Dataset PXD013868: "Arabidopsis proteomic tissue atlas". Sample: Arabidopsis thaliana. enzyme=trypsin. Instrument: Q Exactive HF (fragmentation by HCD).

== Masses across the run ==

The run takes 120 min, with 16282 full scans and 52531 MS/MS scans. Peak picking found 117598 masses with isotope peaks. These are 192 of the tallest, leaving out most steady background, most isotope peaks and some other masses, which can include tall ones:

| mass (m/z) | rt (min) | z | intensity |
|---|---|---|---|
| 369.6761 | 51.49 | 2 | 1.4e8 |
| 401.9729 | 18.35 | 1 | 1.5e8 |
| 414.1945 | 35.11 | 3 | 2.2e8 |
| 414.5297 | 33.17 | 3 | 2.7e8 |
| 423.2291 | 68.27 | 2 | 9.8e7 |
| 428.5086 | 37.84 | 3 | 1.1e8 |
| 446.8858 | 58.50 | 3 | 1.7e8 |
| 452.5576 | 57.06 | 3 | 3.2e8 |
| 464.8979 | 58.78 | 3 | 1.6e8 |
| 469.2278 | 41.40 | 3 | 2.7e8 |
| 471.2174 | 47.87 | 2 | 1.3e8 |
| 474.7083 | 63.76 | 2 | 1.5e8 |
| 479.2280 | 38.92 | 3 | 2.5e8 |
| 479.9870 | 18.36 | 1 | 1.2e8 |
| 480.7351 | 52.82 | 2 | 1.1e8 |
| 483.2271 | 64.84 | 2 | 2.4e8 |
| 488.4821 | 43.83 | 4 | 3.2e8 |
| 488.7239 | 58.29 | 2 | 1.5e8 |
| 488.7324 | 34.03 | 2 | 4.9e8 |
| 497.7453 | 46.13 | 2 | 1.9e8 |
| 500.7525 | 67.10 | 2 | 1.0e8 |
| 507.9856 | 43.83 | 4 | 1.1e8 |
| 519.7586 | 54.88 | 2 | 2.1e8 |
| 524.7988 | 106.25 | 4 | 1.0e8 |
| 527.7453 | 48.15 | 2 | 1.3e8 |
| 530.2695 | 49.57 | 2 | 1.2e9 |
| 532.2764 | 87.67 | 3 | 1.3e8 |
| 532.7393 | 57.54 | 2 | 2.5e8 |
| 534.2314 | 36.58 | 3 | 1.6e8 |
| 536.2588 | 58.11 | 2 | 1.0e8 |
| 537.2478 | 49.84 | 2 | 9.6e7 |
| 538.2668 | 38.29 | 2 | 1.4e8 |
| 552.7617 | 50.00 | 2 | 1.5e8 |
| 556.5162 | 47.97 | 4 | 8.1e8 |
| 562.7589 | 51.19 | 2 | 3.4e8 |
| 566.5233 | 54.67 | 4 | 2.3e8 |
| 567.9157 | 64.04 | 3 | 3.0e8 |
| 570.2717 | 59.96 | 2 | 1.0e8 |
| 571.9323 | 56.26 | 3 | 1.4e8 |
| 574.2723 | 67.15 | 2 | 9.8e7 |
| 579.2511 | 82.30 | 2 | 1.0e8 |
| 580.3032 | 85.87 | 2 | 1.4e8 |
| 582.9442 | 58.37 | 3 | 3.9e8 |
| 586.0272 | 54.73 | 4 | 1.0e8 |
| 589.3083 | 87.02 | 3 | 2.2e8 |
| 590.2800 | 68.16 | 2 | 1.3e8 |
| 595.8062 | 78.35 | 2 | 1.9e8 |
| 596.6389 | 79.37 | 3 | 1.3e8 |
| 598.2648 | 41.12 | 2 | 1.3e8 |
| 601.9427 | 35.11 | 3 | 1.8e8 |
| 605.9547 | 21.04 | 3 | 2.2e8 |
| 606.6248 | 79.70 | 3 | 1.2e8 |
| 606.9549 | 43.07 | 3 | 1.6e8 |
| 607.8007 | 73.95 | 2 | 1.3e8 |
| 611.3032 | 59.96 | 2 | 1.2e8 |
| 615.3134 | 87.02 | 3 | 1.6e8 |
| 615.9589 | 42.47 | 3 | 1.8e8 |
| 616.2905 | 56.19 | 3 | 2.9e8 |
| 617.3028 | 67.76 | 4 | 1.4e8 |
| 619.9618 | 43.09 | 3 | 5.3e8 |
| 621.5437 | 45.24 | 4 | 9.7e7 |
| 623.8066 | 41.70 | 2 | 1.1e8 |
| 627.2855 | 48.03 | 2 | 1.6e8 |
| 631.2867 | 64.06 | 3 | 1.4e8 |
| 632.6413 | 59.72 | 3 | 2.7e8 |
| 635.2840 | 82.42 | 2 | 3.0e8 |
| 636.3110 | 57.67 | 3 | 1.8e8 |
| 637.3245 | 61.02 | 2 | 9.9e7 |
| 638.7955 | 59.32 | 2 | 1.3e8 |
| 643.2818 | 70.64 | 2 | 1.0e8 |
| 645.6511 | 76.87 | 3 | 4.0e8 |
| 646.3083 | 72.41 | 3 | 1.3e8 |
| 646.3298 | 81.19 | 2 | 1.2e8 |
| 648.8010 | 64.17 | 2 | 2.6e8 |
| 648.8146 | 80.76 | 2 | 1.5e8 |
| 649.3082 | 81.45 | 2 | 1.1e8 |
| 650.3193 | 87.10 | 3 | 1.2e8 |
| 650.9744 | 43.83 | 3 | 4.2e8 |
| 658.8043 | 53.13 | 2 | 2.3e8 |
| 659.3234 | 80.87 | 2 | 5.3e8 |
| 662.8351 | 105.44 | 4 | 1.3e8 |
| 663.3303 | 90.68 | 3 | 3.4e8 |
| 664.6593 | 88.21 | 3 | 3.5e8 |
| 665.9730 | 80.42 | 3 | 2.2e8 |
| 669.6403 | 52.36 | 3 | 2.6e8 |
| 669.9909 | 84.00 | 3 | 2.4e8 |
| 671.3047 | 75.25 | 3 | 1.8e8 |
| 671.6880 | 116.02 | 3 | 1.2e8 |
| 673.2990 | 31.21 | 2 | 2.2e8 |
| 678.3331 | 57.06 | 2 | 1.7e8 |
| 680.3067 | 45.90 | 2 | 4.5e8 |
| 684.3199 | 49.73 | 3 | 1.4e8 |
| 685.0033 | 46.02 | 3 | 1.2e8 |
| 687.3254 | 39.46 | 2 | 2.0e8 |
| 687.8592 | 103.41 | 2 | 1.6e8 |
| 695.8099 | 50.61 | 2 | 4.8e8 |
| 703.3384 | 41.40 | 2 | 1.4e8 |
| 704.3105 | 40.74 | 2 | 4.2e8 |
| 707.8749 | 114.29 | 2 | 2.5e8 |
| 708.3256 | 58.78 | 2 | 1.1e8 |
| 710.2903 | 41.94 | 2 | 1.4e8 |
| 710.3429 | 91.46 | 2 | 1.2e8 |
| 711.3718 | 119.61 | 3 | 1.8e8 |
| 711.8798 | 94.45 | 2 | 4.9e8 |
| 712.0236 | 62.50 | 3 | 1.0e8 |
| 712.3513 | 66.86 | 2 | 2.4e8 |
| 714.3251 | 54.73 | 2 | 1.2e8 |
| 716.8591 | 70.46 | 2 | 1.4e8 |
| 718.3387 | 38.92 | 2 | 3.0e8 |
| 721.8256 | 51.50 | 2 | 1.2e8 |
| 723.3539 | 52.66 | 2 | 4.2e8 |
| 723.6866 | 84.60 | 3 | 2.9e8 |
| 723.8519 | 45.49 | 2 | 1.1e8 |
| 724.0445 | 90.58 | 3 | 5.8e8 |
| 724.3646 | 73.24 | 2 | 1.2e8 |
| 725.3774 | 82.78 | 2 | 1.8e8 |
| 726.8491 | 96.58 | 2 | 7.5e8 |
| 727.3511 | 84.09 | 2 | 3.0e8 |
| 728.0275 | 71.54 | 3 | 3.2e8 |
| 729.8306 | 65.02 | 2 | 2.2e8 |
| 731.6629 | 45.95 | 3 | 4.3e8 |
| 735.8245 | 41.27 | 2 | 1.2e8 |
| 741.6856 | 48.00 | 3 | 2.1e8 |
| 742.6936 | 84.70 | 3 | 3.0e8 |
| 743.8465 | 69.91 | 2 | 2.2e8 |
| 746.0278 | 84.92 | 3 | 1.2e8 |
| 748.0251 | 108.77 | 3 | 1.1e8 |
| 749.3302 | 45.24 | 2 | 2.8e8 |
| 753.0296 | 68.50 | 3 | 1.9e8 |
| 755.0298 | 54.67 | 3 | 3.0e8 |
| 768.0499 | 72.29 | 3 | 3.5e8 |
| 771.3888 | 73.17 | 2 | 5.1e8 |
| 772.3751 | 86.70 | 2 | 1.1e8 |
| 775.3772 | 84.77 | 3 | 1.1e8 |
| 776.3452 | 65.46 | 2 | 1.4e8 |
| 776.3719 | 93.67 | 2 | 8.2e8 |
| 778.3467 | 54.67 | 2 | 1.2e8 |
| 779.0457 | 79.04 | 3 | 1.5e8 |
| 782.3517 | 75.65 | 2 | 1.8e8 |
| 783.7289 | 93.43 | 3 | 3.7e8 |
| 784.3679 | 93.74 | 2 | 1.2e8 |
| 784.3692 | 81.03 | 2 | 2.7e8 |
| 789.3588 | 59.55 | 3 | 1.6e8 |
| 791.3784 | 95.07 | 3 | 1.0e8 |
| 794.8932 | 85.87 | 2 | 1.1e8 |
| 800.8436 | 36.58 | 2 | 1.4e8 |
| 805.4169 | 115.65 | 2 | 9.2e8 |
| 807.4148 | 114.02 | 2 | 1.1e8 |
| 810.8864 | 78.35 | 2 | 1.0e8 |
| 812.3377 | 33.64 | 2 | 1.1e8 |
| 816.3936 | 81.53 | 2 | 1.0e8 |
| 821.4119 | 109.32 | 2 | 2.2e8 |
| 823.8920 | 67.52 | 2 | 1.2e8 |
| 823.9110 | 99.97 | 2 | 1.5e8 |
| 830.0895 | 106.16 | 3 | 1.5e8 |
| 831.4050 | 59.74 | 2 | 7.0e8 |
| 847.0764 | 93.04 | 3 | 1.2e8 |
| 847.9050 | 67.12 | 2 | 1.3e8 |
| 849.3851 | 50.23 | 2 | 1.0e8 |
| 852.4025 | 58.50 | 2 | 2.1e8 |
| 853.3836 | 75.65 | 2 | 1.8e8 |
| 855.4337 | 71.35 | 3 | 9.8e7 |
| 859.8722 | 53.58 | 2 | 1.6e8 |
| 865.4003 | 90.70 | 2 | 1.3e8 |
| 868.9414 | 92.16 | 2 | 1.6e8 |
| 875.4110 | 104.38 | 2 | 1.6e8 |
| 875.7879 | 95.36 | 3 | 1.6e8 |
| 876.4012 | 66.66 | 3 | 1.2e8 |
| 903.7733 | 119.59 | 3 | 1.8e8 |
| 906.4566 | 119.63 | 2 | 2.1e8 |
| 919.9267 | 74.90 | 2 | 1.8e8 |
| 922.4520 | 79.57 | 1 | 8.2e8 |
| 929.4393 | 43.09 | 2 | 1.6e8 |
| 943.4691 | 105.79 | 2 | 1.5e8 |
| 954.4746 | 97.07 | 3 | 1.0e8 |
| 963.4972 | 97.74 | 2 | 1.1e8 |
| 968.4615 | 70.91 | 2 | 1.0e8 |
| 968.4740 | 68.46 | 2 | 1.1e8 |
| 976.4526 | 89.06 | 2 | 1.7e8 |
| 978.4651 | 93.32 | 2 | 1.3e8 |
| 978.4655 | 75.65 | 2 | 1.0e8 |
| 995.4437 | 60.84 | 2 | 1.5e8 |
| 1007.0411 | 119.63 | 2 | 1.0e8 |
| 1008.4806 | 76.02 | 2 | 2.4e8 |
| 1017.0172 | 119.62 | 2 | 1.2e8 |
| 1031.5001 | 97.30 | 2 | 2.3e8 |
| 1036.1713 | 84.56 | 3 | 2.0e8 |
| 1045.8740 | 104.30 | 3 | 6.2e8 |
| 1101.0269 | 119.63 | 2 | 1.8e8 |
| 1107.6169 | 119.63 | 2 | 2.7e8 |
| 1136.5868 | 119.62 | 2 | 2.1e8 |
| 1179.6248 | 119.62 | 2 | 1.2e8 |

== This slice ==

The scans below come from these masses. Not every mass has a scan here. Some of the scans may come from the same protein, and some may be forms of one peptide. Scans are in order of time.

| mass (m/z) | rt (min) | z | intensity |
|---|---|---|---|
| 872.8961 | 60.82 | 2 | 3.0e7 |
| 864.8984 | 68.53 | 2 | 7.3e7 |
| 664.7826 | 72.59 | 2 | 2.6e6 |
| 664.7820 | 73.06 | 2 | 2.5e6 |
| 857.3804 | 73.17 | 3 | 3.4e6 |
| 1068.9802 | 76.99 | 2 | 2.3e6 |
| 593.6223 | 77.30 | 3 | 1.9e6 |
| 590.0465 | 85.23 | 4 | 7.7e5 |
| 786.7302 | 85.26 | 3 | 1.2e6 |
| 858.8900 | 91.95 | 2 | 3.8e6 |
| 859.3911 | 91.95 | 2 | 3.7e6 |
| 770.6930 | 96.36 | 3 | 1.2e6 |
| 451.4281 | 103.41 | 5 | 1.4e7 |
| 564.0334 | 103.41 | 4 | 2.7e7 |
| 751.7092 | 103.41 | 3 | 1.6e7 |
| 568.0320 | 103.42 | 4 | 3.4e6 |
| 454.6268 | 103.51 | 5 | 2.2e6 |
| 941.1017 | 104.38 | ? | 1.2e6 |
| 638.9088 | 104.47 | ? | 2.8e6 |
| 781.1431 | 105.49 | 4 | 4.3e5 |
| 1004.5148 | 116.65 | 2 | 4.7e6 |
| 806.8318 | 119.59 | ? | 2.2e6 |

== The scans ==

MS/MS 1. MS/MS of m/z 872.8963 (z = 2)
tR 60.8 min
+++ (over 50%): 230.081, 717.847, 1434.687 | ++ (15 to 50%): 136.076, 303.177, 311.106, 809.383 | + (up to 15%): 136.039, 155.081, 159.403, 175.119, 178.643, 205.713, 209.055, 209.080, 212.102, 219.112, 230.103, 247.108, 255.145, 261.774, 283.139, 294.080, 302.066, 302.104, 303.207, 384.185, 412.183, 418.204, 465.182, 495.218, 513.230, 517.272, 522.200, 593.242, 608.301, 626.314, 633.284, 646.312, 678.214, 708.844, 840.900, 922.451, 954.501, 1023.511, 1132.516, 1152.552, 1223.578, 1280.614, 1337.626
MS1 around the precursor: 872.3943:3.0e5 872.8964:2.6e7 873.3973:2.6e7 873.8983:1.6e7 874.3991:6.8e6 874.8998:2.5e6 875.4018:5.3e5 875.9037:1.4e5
ID: YM[Oxidation]PGGAETIYEVDQR, almost certain
From: Probable cytosolic oligopeptidase A (CYOP, Q949P2)
Identified fragments: Y immonium (136.076); internal PG (155.081); y1 (175.119); internal PGG (212.102); b2-CH4SO (247.108); internal PGGA (283.139); y2 (303.177); b2 (311.106); internal PGGAE (412.183); y3 (418.204); b4 (465.182); internal PGGAET (513.230); y4 (517.272); b5 (522.200); b6 (593.242); y5 (646.312); y13-H2O^2 (708.844); y13^2 (717.847); y6 (809.383); prec-CH4SO^2 (840.900); y7 (922.451); y8 (1023.511); y9 (1152.552); y10 (1223.578); y11 (1280.614); y12 (1337.626); y13 (1434.687)

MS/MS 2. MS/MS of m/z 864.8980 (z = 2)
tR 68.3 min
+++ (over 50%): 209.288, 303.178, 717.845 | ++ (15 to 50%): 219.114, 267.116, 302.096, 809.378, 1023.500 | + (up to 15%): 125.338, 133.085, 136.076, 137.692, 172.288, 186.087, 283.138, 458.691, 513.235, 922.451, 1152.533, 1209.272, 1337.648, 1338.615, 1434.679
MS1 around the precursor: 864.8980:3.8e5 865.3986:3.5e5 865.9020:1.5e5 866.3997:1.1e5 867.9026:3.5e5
Against scan 1, this peptide measures about 16.00 Da lighter. Recurring here: scan 1's y2, y6, y7, y8, y9, y12, y13 and y13^2.
ID: YMPGGAETIYEVDQR, almost certain
From: Probable cytosolic oligopeptidase A (CYOP, Q949P2)
Identified fragments: Y immonium (136.076); internal GGA (186.087); a2 (267.116); internal PGGA (283.138); y2 (303.178); y13^2 (717.845); y6 (809.378); y7 (922.451); y8 (1023.500); y9 (1152.533); y12 (1337.648); y13 (1434.679)

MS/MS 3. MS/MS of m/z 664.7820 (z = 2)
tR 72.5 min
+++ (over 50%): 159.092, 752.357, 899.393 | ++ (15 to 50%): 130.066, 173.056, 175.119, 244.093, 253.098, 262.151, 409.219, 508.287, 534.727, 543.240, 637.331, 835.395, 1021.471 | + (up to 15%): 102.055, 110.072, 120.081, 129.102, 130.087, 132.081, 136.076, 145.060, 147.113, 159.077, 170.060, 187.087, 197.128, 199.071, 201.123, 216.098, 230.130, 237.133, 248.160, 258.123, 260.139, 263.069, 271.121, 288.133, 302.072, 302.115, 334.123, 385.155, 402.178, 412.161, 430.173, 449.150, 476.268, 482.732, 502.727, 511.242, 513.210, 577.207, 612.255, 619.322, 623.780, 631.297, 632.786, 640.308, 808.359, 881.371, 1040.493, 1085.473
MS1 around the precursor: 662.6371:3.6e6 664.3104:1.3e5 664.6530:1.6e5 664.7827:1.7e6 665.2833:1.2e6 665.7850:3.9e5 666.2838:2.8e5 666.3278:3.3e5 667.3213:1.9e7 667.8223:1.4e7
ID: DGAWM[Oxidation]DEVFSR, almost certain
From: Probable cytosolic oligopeptidase A (CYOP, Q949P2)
Identified fragments: E immonium (102.055); F immonium (120.081); a2 (145.060); W immonium (159.092); b2 (173.056); y1 (175.119); a3 (216.098); internal AW-CO (230.130); b3 (244.093); internal AW (258.123); y2 (262.151); internal M[Oxidation]D (263.069); internal WM[Oxidation] (334.123); a4 (402.178); y3 (409.219); b4-H2O (412.161); b4 (430.173); internal WM[Oxidation]D (449.150); y4 (508.287); y8-CH4SO^2 (511.242); b5-CH4SO (513.210); y8-NH3^2 (534.727); y8^2 (543.240); b5 (577.207); y5-H2O (619.322); prec-CH4SO^2 (632.786); y5 (637.331); y6 (752.357); y7-CH4SO (835.395); y7 (899.393); y8-CH4SO (1021.471); y8 (1085.473)

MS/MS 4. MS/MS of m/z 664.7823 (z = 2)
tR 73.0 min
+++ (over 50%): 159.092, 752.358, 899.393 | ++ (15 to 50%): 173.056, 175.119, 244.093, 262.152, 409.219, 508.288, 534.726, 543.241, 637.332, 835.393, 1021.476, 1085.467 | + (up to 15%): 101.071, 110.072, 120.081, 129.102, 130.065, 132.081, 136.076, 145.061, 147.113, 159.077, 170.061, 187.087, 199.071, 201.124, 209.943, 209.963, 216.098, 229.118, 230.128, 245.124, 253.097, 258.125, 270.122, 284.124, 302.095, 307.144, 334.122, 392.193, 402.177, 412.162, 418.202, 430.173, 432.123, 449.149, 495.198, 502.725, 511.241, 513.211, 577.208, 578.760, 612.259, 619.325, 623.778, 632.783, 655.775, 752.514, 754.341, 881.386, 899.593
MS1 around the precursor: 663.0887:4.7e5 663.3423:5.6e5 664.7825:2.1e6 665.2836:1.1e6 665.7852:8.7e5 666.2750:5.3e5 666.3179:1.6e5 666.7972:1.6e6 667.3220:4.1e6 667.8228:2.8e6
The same precursor as scan 3. Shared peaks include scan 3's y2, y3, y4, y5, y6, y7, y8 and y8^2.
ID: DGAWM[Oxidation]DEVFSR, almost certain
From: Probable cytosolic oligopeptidase A (CYOP, Q949P2)
Identified fragments: F immonium (120.081); a2 (145.061); W immonium (159.092); b2 (173.056); y1 (175.119); internal EV-CO (201.124); a3 (216.098); internal EV (229.118); internal AW-CO (230.128); b3 (244.093); y2-NH3 (245.124); internal AW (258.125); y2 (262.152); internal WM[Oxidation] (334.122); y3-NH3 (392.193); a4 (402.177); y3 (409.219); b4-H2O (412.162); b4 (430.173); internal WM[Oxidation]D (449.149); y4 (508.288); y8-CH4SO^2 (511.241); b5-CH4SO (513.211); y8-NH3^2 (534.726); y8^2 (543.241); b5 (577.208); y9^2 (578.760); y5-H2O (619.325); prec-CH4SO^2 (632.783); y5 (637.332); prec-H2O^2 (655.775); y6 (752.358); y7-CH4SO (835.393); y7-H2O (881.386); y7 (899.393); y8-CH4SO (1021.476); y8 (1085.467)

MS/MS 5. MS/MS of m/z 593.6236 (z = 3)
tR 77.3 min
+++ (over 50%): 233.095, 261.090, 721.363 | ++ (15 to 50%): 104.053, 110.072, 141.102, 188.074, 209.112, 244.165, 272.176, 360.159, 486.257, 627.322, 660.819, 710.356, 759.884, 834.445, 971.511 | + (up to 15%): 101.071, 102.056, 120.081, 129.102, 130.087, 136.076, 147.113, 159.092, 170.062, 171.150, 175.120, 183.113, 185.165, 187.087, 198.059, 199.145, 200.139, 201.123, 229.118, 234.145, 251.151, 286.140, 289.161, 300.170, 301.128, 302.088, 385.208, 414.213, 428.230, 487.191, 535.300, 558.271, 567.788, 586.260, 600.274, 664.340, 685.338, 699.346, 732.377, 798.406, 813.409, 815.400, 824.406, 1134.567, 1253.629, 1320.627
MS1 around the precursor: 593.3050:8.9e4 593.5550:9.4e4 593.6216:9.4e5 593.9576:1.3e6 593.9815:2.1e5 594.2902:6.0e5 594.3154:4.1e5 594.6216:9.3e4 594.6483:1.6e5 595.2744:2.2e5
ID: MEVVGEYHIGEFVNR, almost certain
From: DNA damage-binding protein 1b (DDB1B, O49552)
Identified fragments: E immonium (102.056); M immonium (104.053); H immonium (110.072); F immonium (120.081); Y immonium (136.076); internal VV-CO (171.150); y1 (175.120); internal VV (199.145); internal EV-CO (201.123); internal EV (229.118); a2 (233.095); internal HI (251.151); b2 (261.090); internal VGE (286.140); y2 (289.161); internal YH (301.128); b3 (360.159); internal EVVG (385.208); internal YHI (414.213); y8^2 (486.257); internal GEYH (487.191); y4 (535.300); y9^2 (567.788); y11^2 (660.819); y5 (664.340); y12^2 (710.356); y6 (721.363); y13^2 (759.884); y14-H2O^2 (815.400); y14^2 (824.406); y7 (834.445); y8 (971.511); y9 (1134.567); y11 (1320.627)

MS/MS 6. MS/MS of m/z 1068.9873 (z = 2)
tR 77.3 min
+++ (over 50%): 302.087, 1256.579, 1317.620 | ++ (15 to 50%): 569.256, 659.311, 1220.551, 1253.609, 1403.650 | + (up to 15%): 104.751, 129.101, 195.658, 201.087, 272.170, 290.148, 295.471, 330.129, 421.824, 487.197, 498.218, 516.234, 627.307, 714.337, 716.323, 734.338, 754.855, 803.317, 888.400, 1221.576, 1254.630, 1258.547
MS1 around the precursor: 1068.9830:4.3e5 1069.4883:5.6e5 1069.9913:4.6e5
ID: SVAEEAFFPAAESSPESEPR, highly likely
From: Uncharacterized protein (C24_LOCUS4346, A0A5S9WPB1)
Identified fragments: internal AE (201.087); y2 (272.170); internal AEE (330.129); b5-H2O (498.218); b5 (516.234); b6-H2O (569.256); y6 (714.337); b7-H2O (716.323); b7 (734.338); y8 (888.400); y12 (1256.579); y13 (1403.650)

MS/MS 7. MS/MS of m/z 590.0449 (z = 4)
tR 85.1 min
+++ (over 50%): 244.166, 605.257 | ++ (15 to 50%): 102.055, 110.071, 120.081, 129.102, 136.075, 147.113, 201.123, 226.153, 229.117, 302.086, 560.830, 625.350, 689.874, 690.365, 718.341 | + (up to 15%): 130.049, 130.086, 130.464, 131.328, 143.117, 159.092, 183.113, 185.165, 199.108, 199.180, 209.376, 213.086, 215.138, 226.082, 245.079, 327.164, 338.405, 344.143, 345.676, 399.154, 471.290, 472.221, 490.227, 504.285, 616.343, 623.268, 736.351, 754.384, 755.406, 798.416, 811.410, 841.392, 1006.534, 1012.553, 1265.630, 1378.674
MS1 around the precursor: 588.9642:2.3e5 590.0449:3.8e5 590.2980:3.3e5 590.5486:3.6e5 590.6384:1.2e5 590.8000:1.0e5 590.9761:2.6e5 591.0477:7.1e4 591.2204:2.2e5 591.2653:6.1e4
ID: ESKYDINEEELRPYFSLPK, almost certain
From: Probable cytosolic oligopeptidase A (CYOP, Q949P2) (or a close relative)
Identified fragments: a1 (102.055); F immonium (120.081); y1-H2O (129.102); y1-NH3 (130.086); Y immonium (136.075); y1 (147.113); internal SL-H2O (183.113); internal SL (201.123); y2-H2O (226.153); internal DI (229.117); y2 (244.166); b3-H2O (327.164); b8^2 (490.227); y8^2 (504.285); y9^2 (560.830); b5-H2O (605.257); y10-H2O^2 (616.343); b5 (623.268); y10^2 (625.350); y11^2 (689.874); b6-H2O (718.341); b6 (736.351); y12^2 (754.384); y13^2 (811.410)

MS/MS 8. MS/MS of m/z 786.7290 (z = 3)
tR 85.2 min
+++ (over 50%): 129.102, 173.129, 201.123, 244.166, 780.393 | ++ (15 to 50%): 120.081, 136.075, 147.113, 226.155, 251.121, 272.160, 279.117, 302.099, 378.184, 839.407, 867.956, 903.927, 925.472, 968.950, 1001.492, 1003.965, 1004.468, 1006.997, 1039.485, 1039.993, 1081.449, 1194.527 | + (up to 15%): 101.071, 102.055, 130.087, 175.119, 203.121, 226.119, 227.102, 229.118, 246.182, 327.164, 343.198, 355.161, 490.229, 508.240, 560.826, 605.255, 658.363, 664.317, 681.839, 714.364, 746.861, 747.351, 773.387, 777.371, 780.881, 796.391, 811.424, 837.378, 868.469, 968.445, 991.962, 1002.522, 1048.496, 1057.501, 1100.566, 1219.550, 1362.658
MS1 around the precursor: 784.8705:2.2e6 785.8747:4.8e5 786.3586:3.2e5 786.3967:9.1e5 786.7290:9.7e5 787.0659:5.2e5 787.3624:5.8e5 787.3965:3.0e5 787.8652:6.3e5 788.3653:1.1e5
ID: ESKYDINEEELRPYFSLPK picked at isotope +1, highly likely
From: Probable cytosolic oligopeptidase A (CYOP, Q949P2) (or a close relative)
Identified fragments: a1 (102.055); F immonium (120.081); y1-H2O (129.102); y1-NH3 (130.087); Y immonium (136.075); y1 (147.113); y2-H2O (226.155); y2 (244.166); b3-H2O (327.164); b8^2 (490.229); b4 (508.240); y9^2 (560.826); b5-H2O (605.255); y17^3 (714.364); prec-H2O^3 (780.393); y13^2 (811.424); y14^2 (867.956); y15^2 (925.472); b16-H2O^2 (991.962); y16^2 (1006.997); b17-H2O^2 (1048.496); b17^2 (1057.501)

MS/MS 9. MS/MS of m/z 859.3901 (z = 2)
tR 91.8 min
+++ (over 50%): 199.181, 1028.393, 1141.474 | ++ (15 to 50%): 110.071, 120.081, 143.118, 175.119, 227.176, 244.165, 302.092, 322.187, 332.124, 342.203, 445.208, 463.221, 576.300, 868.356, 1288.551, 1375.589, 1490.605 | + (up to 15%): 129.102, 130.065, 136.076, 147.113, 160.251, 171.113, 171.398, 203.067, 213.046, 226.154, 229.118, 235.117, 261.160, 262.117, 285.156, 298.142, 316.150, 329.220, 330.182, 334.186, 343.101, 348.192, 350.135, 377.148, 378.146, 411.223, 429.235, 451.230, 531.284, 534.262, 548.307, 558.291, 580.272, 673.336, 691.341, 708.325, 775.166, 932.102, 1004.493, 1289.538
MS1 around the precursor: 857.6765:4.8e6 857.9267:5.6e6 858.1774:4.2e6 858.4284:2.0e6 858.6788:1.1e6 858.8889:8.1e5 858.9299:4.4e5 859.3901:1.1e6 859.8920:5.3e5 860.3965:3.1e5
ID: LLDSFLC[Carbamidomethyl]C[Carbamidomethyl]QEEFR picked at isotope +1, almost certain
From: Protein BYPASS1-LIKE (B1L, Q9M9U5)
Identified fragments: F immonium (120.081); y1 (175.119); a2 (199.181); internal DS (203.067); b2 (227.176); internal LD (229.118); internal FL (261.160); internal LDS-H2O (298.142); internal LDS (316.150); y2 (322.187); internal SFL-H2O (330.182); internal DSF-H2O (332.124); b3 (342.203); internal SFL (348.192); internal DSF (350.135); b4-H2O (411.223); b4 (429.235); y3 (451.230); internal LDSF (463.221); a5 (548.307); b5-H2O (558.291); b5 (576.300); y4 (580.272); y5 (708.325); y6 (868.356); y7 (1028.393); y8 (1141.474); y9 (1288.551); y10 (1375.589); y11 (1490.605)

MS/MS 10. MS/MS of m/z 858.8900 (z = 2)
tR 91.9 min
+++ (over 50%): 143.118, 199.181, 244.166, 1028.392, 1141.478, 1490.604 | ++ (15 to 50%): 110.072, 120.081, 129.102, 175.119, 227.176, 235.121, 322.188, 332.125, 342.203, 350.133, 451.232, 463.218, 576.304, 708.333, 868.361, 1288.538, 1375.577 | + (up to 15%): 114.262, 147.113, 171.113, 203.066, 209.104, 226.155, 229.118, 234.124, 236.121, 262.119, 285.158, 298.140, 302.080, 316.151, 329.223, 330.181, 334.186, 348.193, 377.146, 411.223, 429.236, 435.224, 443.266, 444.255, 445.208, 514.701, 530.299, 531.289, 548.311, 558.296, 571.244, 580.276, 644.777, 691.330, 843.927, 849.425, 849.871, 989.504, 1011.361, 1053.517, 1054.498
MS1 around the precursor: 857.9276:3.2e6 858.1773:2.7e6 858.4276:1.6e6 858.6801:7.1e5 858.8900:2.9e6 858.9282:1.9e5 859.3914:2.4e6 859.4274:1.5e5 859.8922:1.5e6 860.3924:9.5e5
ID: LLDSFLC[Carbamidomethyl]C[Carbamidomethyl]QEEFR, almost certain
From: Protein BYPASS1-LIKE (B1L, Q9M9U5)
Identified fragments: F immonium (120.081); y1 (175.119); a2 (199.181); internal DS (203.066); b2 (227.176); internal LD (229.118); internal LDS-H2O (298.140); internal LDS (316.151); y2 (322.188); internal SFL-H2O (330.181); internal DSF-H2O (332.125); b3 (342.203); internal SFL (348.193); internal DSF (350.133); b4-H2O (411.223); b4 (429.236); y3 (451.232); internal LDSF (463.218); y7^2 (514.701); a5 (548.311); b5-H2O (558.296); y8^2 (571.244); b5 (576.304); y4 (580.276); y9^2 (644.777); y5 (708.333); b7 (849.425); y6 (868.361); y7-NH3 (1011.361); y7 (1028.392); y8 (1141.478); y9 (1288.538); y10 (1375.577); y11 (1490.604)

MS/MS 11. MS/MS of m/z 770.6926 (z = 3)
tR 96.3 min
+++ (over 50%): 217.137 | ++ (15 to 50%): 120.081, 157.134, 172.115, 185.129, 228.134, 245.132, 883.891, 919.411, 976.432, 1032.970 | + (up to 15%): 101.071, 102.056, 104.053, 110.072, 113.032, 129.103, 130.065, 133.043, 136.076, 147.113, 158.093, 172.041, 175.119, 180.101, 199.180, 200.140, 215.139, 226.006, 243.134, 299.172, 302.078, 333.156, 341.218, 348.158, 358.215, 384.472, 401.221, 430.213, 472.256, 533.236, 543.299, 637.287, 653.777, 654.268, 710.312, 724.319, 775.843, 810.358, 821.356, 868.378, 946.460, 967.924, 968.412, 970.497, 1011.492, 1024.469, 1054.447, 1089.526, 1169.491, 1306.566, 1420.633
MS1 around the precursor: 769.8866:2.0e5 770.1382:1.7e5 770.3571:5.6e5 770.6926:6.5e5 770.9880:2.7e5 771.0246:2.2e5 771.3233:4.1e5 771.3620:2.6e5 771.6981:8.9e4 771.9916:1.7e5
ID: MILNAFAELHDWGSSGSSGSSR picked at isotope +1, almost certain
From: Regulatory-associated protein of TOR 1 (RAPTOR1, Q93YQ1)
Identified fragments: E immonium (102.056); M immonium (104.053); H immonium (110.072); F immonium (120.081); y1-NH3 (158.093); y1 (175.119); internal LN-CO (200.140); internal EL-CO (215.139); a2 (217.137); internal LN (228.134); internal EL (243.134); b2 (245.132); internal LNA (299.172); internal NAF (333.156); internal ILN (341.218); internal FAE (348.158); b3 (358.215); b4 (472.256); b5 (543.299); y7 (637.287); y13^2 (653.777); y14^2 (710.312); y8 (724.319); y16^2 (810.358); y10 (868.378); y17^2 (883.891); y18^2 (919.411); y19-NH3^2 (967.924); y19^2 (976.432); b20^2 (1024.469); y20^2 (1032.970); y11 (1054.447); y21^2 (1089.526); y12 (1169.491); y13 (1306.566)

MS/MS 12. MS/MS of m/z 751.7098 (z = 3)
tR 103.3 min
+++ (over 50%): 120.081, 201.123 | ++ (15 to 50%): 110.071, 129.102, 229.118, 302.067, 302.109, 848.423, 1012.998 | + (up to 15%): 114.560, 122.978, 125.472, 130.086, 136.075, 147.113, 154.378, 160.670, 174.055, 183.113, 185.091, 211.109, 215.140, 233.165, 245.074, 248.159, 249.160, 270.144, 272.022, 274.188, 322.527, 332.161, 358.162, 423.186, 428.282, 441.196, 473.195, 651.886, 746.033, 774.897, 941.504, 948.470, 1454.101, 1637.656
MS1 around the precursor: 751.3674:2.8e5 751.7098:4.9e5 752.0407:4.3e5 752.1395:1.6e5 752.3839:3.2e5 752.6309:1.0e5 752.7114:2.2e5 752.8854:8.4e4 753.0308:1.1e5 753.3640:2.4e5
ID: EVETVFHEFGHALQHMLTK, highly likely
From: Probable cytosolic oligopeptidase A (CYOP, Q949P2) (or a close relative)
Identified fragments: H immonium (110.071); F immonium (120.081); y1-H2O (129.102); y1-NH3 (130.086); y1 (147.113); a2 (201.123); b2-H2O (211.109); internal LT (215.140); b2 (229.118); y2 (248.159); b3 (358.162); b4-H2O (441.196); prec-NH3^3 (746.033); y13^2 (774.897); y14^2 (848.423); y16^2 (948.470); y17^2 (1012.998)

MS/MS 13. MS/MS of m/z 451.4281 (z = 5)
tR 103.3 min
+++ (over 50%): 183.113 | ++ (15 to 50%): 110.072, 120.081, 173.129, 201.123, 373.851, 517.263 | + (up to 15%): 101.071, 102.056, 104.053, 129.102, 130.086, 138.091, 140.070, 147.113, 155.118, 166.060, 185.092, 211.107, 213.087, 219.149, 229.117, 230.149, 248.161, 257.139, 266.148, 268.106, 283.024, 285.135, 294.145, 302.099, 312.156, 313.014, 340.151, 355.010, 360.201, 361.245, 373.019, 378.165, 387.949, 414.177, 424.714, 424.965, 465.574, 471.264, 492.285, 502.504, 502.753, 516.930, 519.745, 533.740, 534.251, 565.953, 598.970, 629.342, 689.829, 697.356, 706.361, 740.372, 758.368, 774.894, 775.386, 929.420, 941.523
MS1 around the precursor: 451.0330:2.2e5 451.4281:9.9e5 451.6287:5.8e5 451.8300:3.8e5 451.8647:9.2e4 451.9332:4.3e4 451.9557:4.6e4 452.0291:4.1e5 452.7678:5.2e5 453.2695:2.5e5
Same neutral mass as scan 12, at another charge and at about the same time. Recurring here: that scan's b2, y1, y2 and y13^2.
ID: EVETVFHEFGHALQHMLTK, almost certain
From: Probable cytosolic oligopeptidase A (CYOP, Q949P2) (or a close relative)
Identified fragments: Q immonium (101.071); a1 (102.056); M immonium (104.053); H immonium (110.072); F immonium (120.081); y1-H2O (129.102); y1-NH3 (130.086); y1 (147.113); a2 (201.123); b2-H2O (211.107); b2 (229.117); y2-H2O (230.149); y2 (248.161); internal FH-CO (257.139); internal FH (285.135); b3-H2O (340.151); y9^3 (360.201); y3 (361.245); internal FHE (414.177); y8^2 (471.264); y4 (492.285); y13^3 (516.930); y13^3 M+1 (517.263); y14^3 (565.953); y15^3 (598.970); y5 (629.342); y12-H2O^2 (697.356); y12^2 (706.361); y6-NH3 (740.372); y13^2 (774.894); y8 (941.523)

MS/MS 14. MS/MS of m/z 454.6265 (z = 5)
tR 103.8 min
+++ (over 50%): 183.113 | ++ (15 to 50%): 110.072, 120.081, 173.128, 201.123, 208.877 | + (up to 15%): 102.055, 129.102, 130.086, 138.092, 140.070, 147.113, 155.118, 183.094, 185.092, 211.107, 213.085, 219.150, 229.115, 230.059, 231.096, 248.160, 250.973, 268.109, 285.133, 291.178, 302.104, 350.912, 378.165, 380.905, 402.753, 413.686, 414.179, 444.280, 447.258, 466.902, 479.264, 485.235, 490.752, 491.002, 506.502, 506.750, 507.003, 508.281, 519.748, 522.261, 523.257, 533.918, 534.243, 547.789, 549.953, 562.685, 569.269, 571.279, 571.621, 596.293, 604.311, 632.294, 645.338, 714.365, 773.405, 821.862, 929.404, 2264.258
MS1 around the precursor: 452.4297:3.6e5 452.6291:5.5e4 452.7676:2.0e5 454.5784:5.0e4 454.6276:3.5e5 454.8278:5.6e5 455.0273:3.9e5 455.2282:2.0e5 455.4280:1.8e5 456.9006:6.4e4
Compared with scan 12, this peptide measures about 15.99 Da heavier. Shared peaks include that scan's b2, y1 and y2.
ID: EVETVFHEFGHALQHM[Oxidation]LTK, almost certain
From: Probable cytosolic oligopeptidase A (CYOP, Q949P2) (or a close relative)
Identified fragments: a1 (102.055); H immonium (110.072); F immonium (120.081); y1-H2O (129.102); y1-NH3 (130.086); y1 (147.113); a2 (201.123); b2-H2O (211.107); b2 (229.115); y2 (248.160); internal FHE (414.179); y4-CH4SO (444.280); y8^2 (479.264); y4 (508.281); y13^3 (522.261); y9^2 (547.789); y14^3 (571.279); y15^3 (604.311); y5 (645.338); y12^2 (714.365); y6 (773.405)

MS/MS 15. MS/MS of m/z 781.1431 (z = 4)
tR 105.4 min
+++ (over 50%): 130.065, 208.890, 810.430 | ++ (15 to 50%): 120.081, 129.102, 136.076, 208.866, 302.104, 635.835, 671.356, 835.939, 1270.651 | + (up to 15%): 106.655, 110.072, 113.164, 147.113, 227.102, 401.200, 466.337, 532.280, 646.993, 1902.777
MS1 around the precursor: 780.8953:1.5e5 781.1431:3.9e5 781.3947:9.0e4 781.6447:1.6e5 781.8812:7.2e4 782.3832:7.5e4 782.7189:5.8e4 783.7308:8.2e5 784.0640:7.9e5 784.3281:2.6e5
ID: GHETATADTGPWLITLDAPSYLPVMQHAK picked at isotope +1, about even
From: Probable cytosolic oligopeptidase A (CYOP, Q949P2), if the peptide is right
Identified fragments: H immonium (110.072); y1-H2O (129.102); Y immonium (136.076); y1 (147.113); internal TLDA (401.200); y11^2 (635.835); y12^2 (671.356); y7 (810.430); y15^2 (835.939); y11 (1270.651)

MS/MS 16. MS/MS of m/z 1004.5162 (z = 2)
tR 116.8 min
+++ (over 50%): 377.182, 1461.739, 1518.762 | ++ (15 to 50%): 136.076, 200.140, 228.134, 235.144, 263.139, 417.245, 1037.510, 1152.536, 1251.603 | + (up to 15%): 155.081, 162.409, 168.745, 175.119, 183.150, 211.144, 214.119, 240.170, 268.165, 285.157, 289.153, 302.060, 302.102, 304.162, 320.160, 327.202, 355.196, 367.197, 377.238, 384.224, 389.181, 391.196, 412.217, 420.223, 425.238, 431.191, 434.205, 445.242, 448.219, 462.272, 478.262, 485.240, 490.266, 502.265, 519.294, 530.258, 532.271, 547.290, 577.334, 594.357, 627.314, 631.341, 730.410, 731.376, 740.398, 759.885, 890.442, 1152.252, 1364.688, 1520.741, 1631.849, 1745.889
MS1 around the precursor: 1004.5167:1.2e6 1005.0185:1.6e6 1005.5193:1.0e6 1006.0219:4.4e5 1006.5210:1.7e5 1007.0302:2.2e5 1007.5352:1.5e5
ID: YVNLGPIVDFC[Carbamidomethyl]VVDLER, almost certain
From: DNA damage-binding protein 1b (DDB1B, O49552)
Identified fragments: Y immonium (136.076); internal GP (155.081); y1 (175.119); internal PI-CO (183.150); internal NL-CO (200.140); internal PI (211.144); internal VN (214.119); internal NL (228.134); a2 (235.144); b2 (263.139); internal LGP (268.165); internal NLG (285.157); y2 (304.162); internal VNL (327.202); b3 (377.182); internal VNLG (384.224); y3 (417.245); internal PIVD (425.238); a4 (462.272); b4 (490.266); a5 (519.294); b5-NH3 (530.258); y4 (532.271); b5 (547.290); b6-NH3 (627.314); y5 (631.341); y6 (730.410); y12^2 (731.376); b7-NH3 (740.398); y13^2 (759.885); y7 (890.442); y8 (1037.510); y9 (1152.536); y10 (1251.603); y11 (1364.688); y12 (1461.739); y13 (1518.762); y14 (1631.849); y15 (1745.889)

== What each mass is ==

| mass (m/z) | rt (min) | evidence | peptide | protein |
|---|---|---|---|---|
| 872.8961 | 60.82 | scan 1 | YM[Oxidation]PGGAETIYEVDQR | CYOP |
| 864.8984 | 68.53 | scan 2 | YMPGGAETIYEVDQR | CYOP |
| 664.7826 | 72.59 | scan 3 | DGAWM[Oxidation]DEVFSR | CYOP |
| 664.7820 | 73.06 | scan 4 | DGAWM[Oxidation]DEVFSR | CYOP |
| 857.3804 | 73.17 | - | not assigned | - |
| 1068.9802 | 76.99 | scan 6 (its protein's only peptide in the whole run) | SVAEEAFFPAAESSPESEPR | Uncharacterized protein (A0A5S9WPB1) (rests on one peptide) |
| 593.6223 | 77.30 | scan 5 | MEVVGEYHIGEFVNR | DDB1B |
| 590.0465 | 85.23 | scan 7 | ESKYDINEEELRPYFSLPK | CYOP (or a close relative) |
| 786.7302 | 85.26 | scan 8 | ESKYDINEEELRPYFSLPK picked at isotope +1 | CYOP (or a close relative) |
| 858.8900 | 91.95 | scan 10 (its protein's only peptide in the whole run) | LLDSFLC[Carbamidomethyl]C[Carbamidomethyl]QEEFR | B1L (rests on one peptide) |
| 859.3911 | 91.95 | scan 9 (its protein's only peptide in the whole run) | LLDSFLC[Carbamidomethyl]C[Carbamidomethyl]QEEFR picked at isotope +1 | B1L (rests on one peptide) |
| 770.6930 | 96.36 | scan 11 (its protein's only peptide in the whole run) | MILNAFAELHDWGSSGSSGSSR picked at isotope +1 | RAPTOR1 (rests on one peptide) |
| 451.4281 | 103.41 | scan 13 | EVETVFHEFGHALQHMLTK | CYOP (or a close relative) |
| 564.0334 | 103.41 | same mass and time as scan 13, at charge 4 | EVETVFHEFGHALQHMLTK | CYOP (or a close relative) |
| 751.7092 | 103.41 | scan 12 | EVETVFHEFGHALQHMLTK | CYOP (or a close relative) |
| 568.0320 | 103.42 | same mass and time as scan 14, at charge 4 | EVETVFHEFGHALQHM[Oxidation]LTK | CYOP (or a close relative) |
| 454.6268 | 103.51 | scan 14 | EVETVFHEFGHALQHM[Oxidation]LTK | CYOP (or a close relative) |
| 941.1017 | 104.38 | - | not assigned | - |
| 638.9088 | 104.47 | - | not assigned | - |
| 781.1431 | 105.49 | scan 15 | GHETATADTGPWLITLDAPSYLPVMQHAK picked at isotope +1 (uncertain) | CYOP, if the peptide is right |
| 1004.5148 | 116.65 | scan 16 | YVNLGPIVDFC[Carbamidomethyl]VVDLER | DDB1B |
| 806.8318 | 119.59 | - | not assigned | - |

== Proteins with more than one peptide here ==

- Scans 1, 2, 3, 4, 7, 8, 12, 13 and 14: 4 peptides of Probable cytosolic oligopeptidase A (CYOP, Q949P2). These scans cover residues 352-370, 430-440, 477-495 and 579-593 of its 701 residues. 2 of the peptides could also come from a close relative. Scan 15 may belong here too.
- Scans 5 and 16: 2 peptides of DNA damage-binding protein 1b (DDB1B, O49552). These scans cover residues 345-361 and 951-965 of its 1088 residues.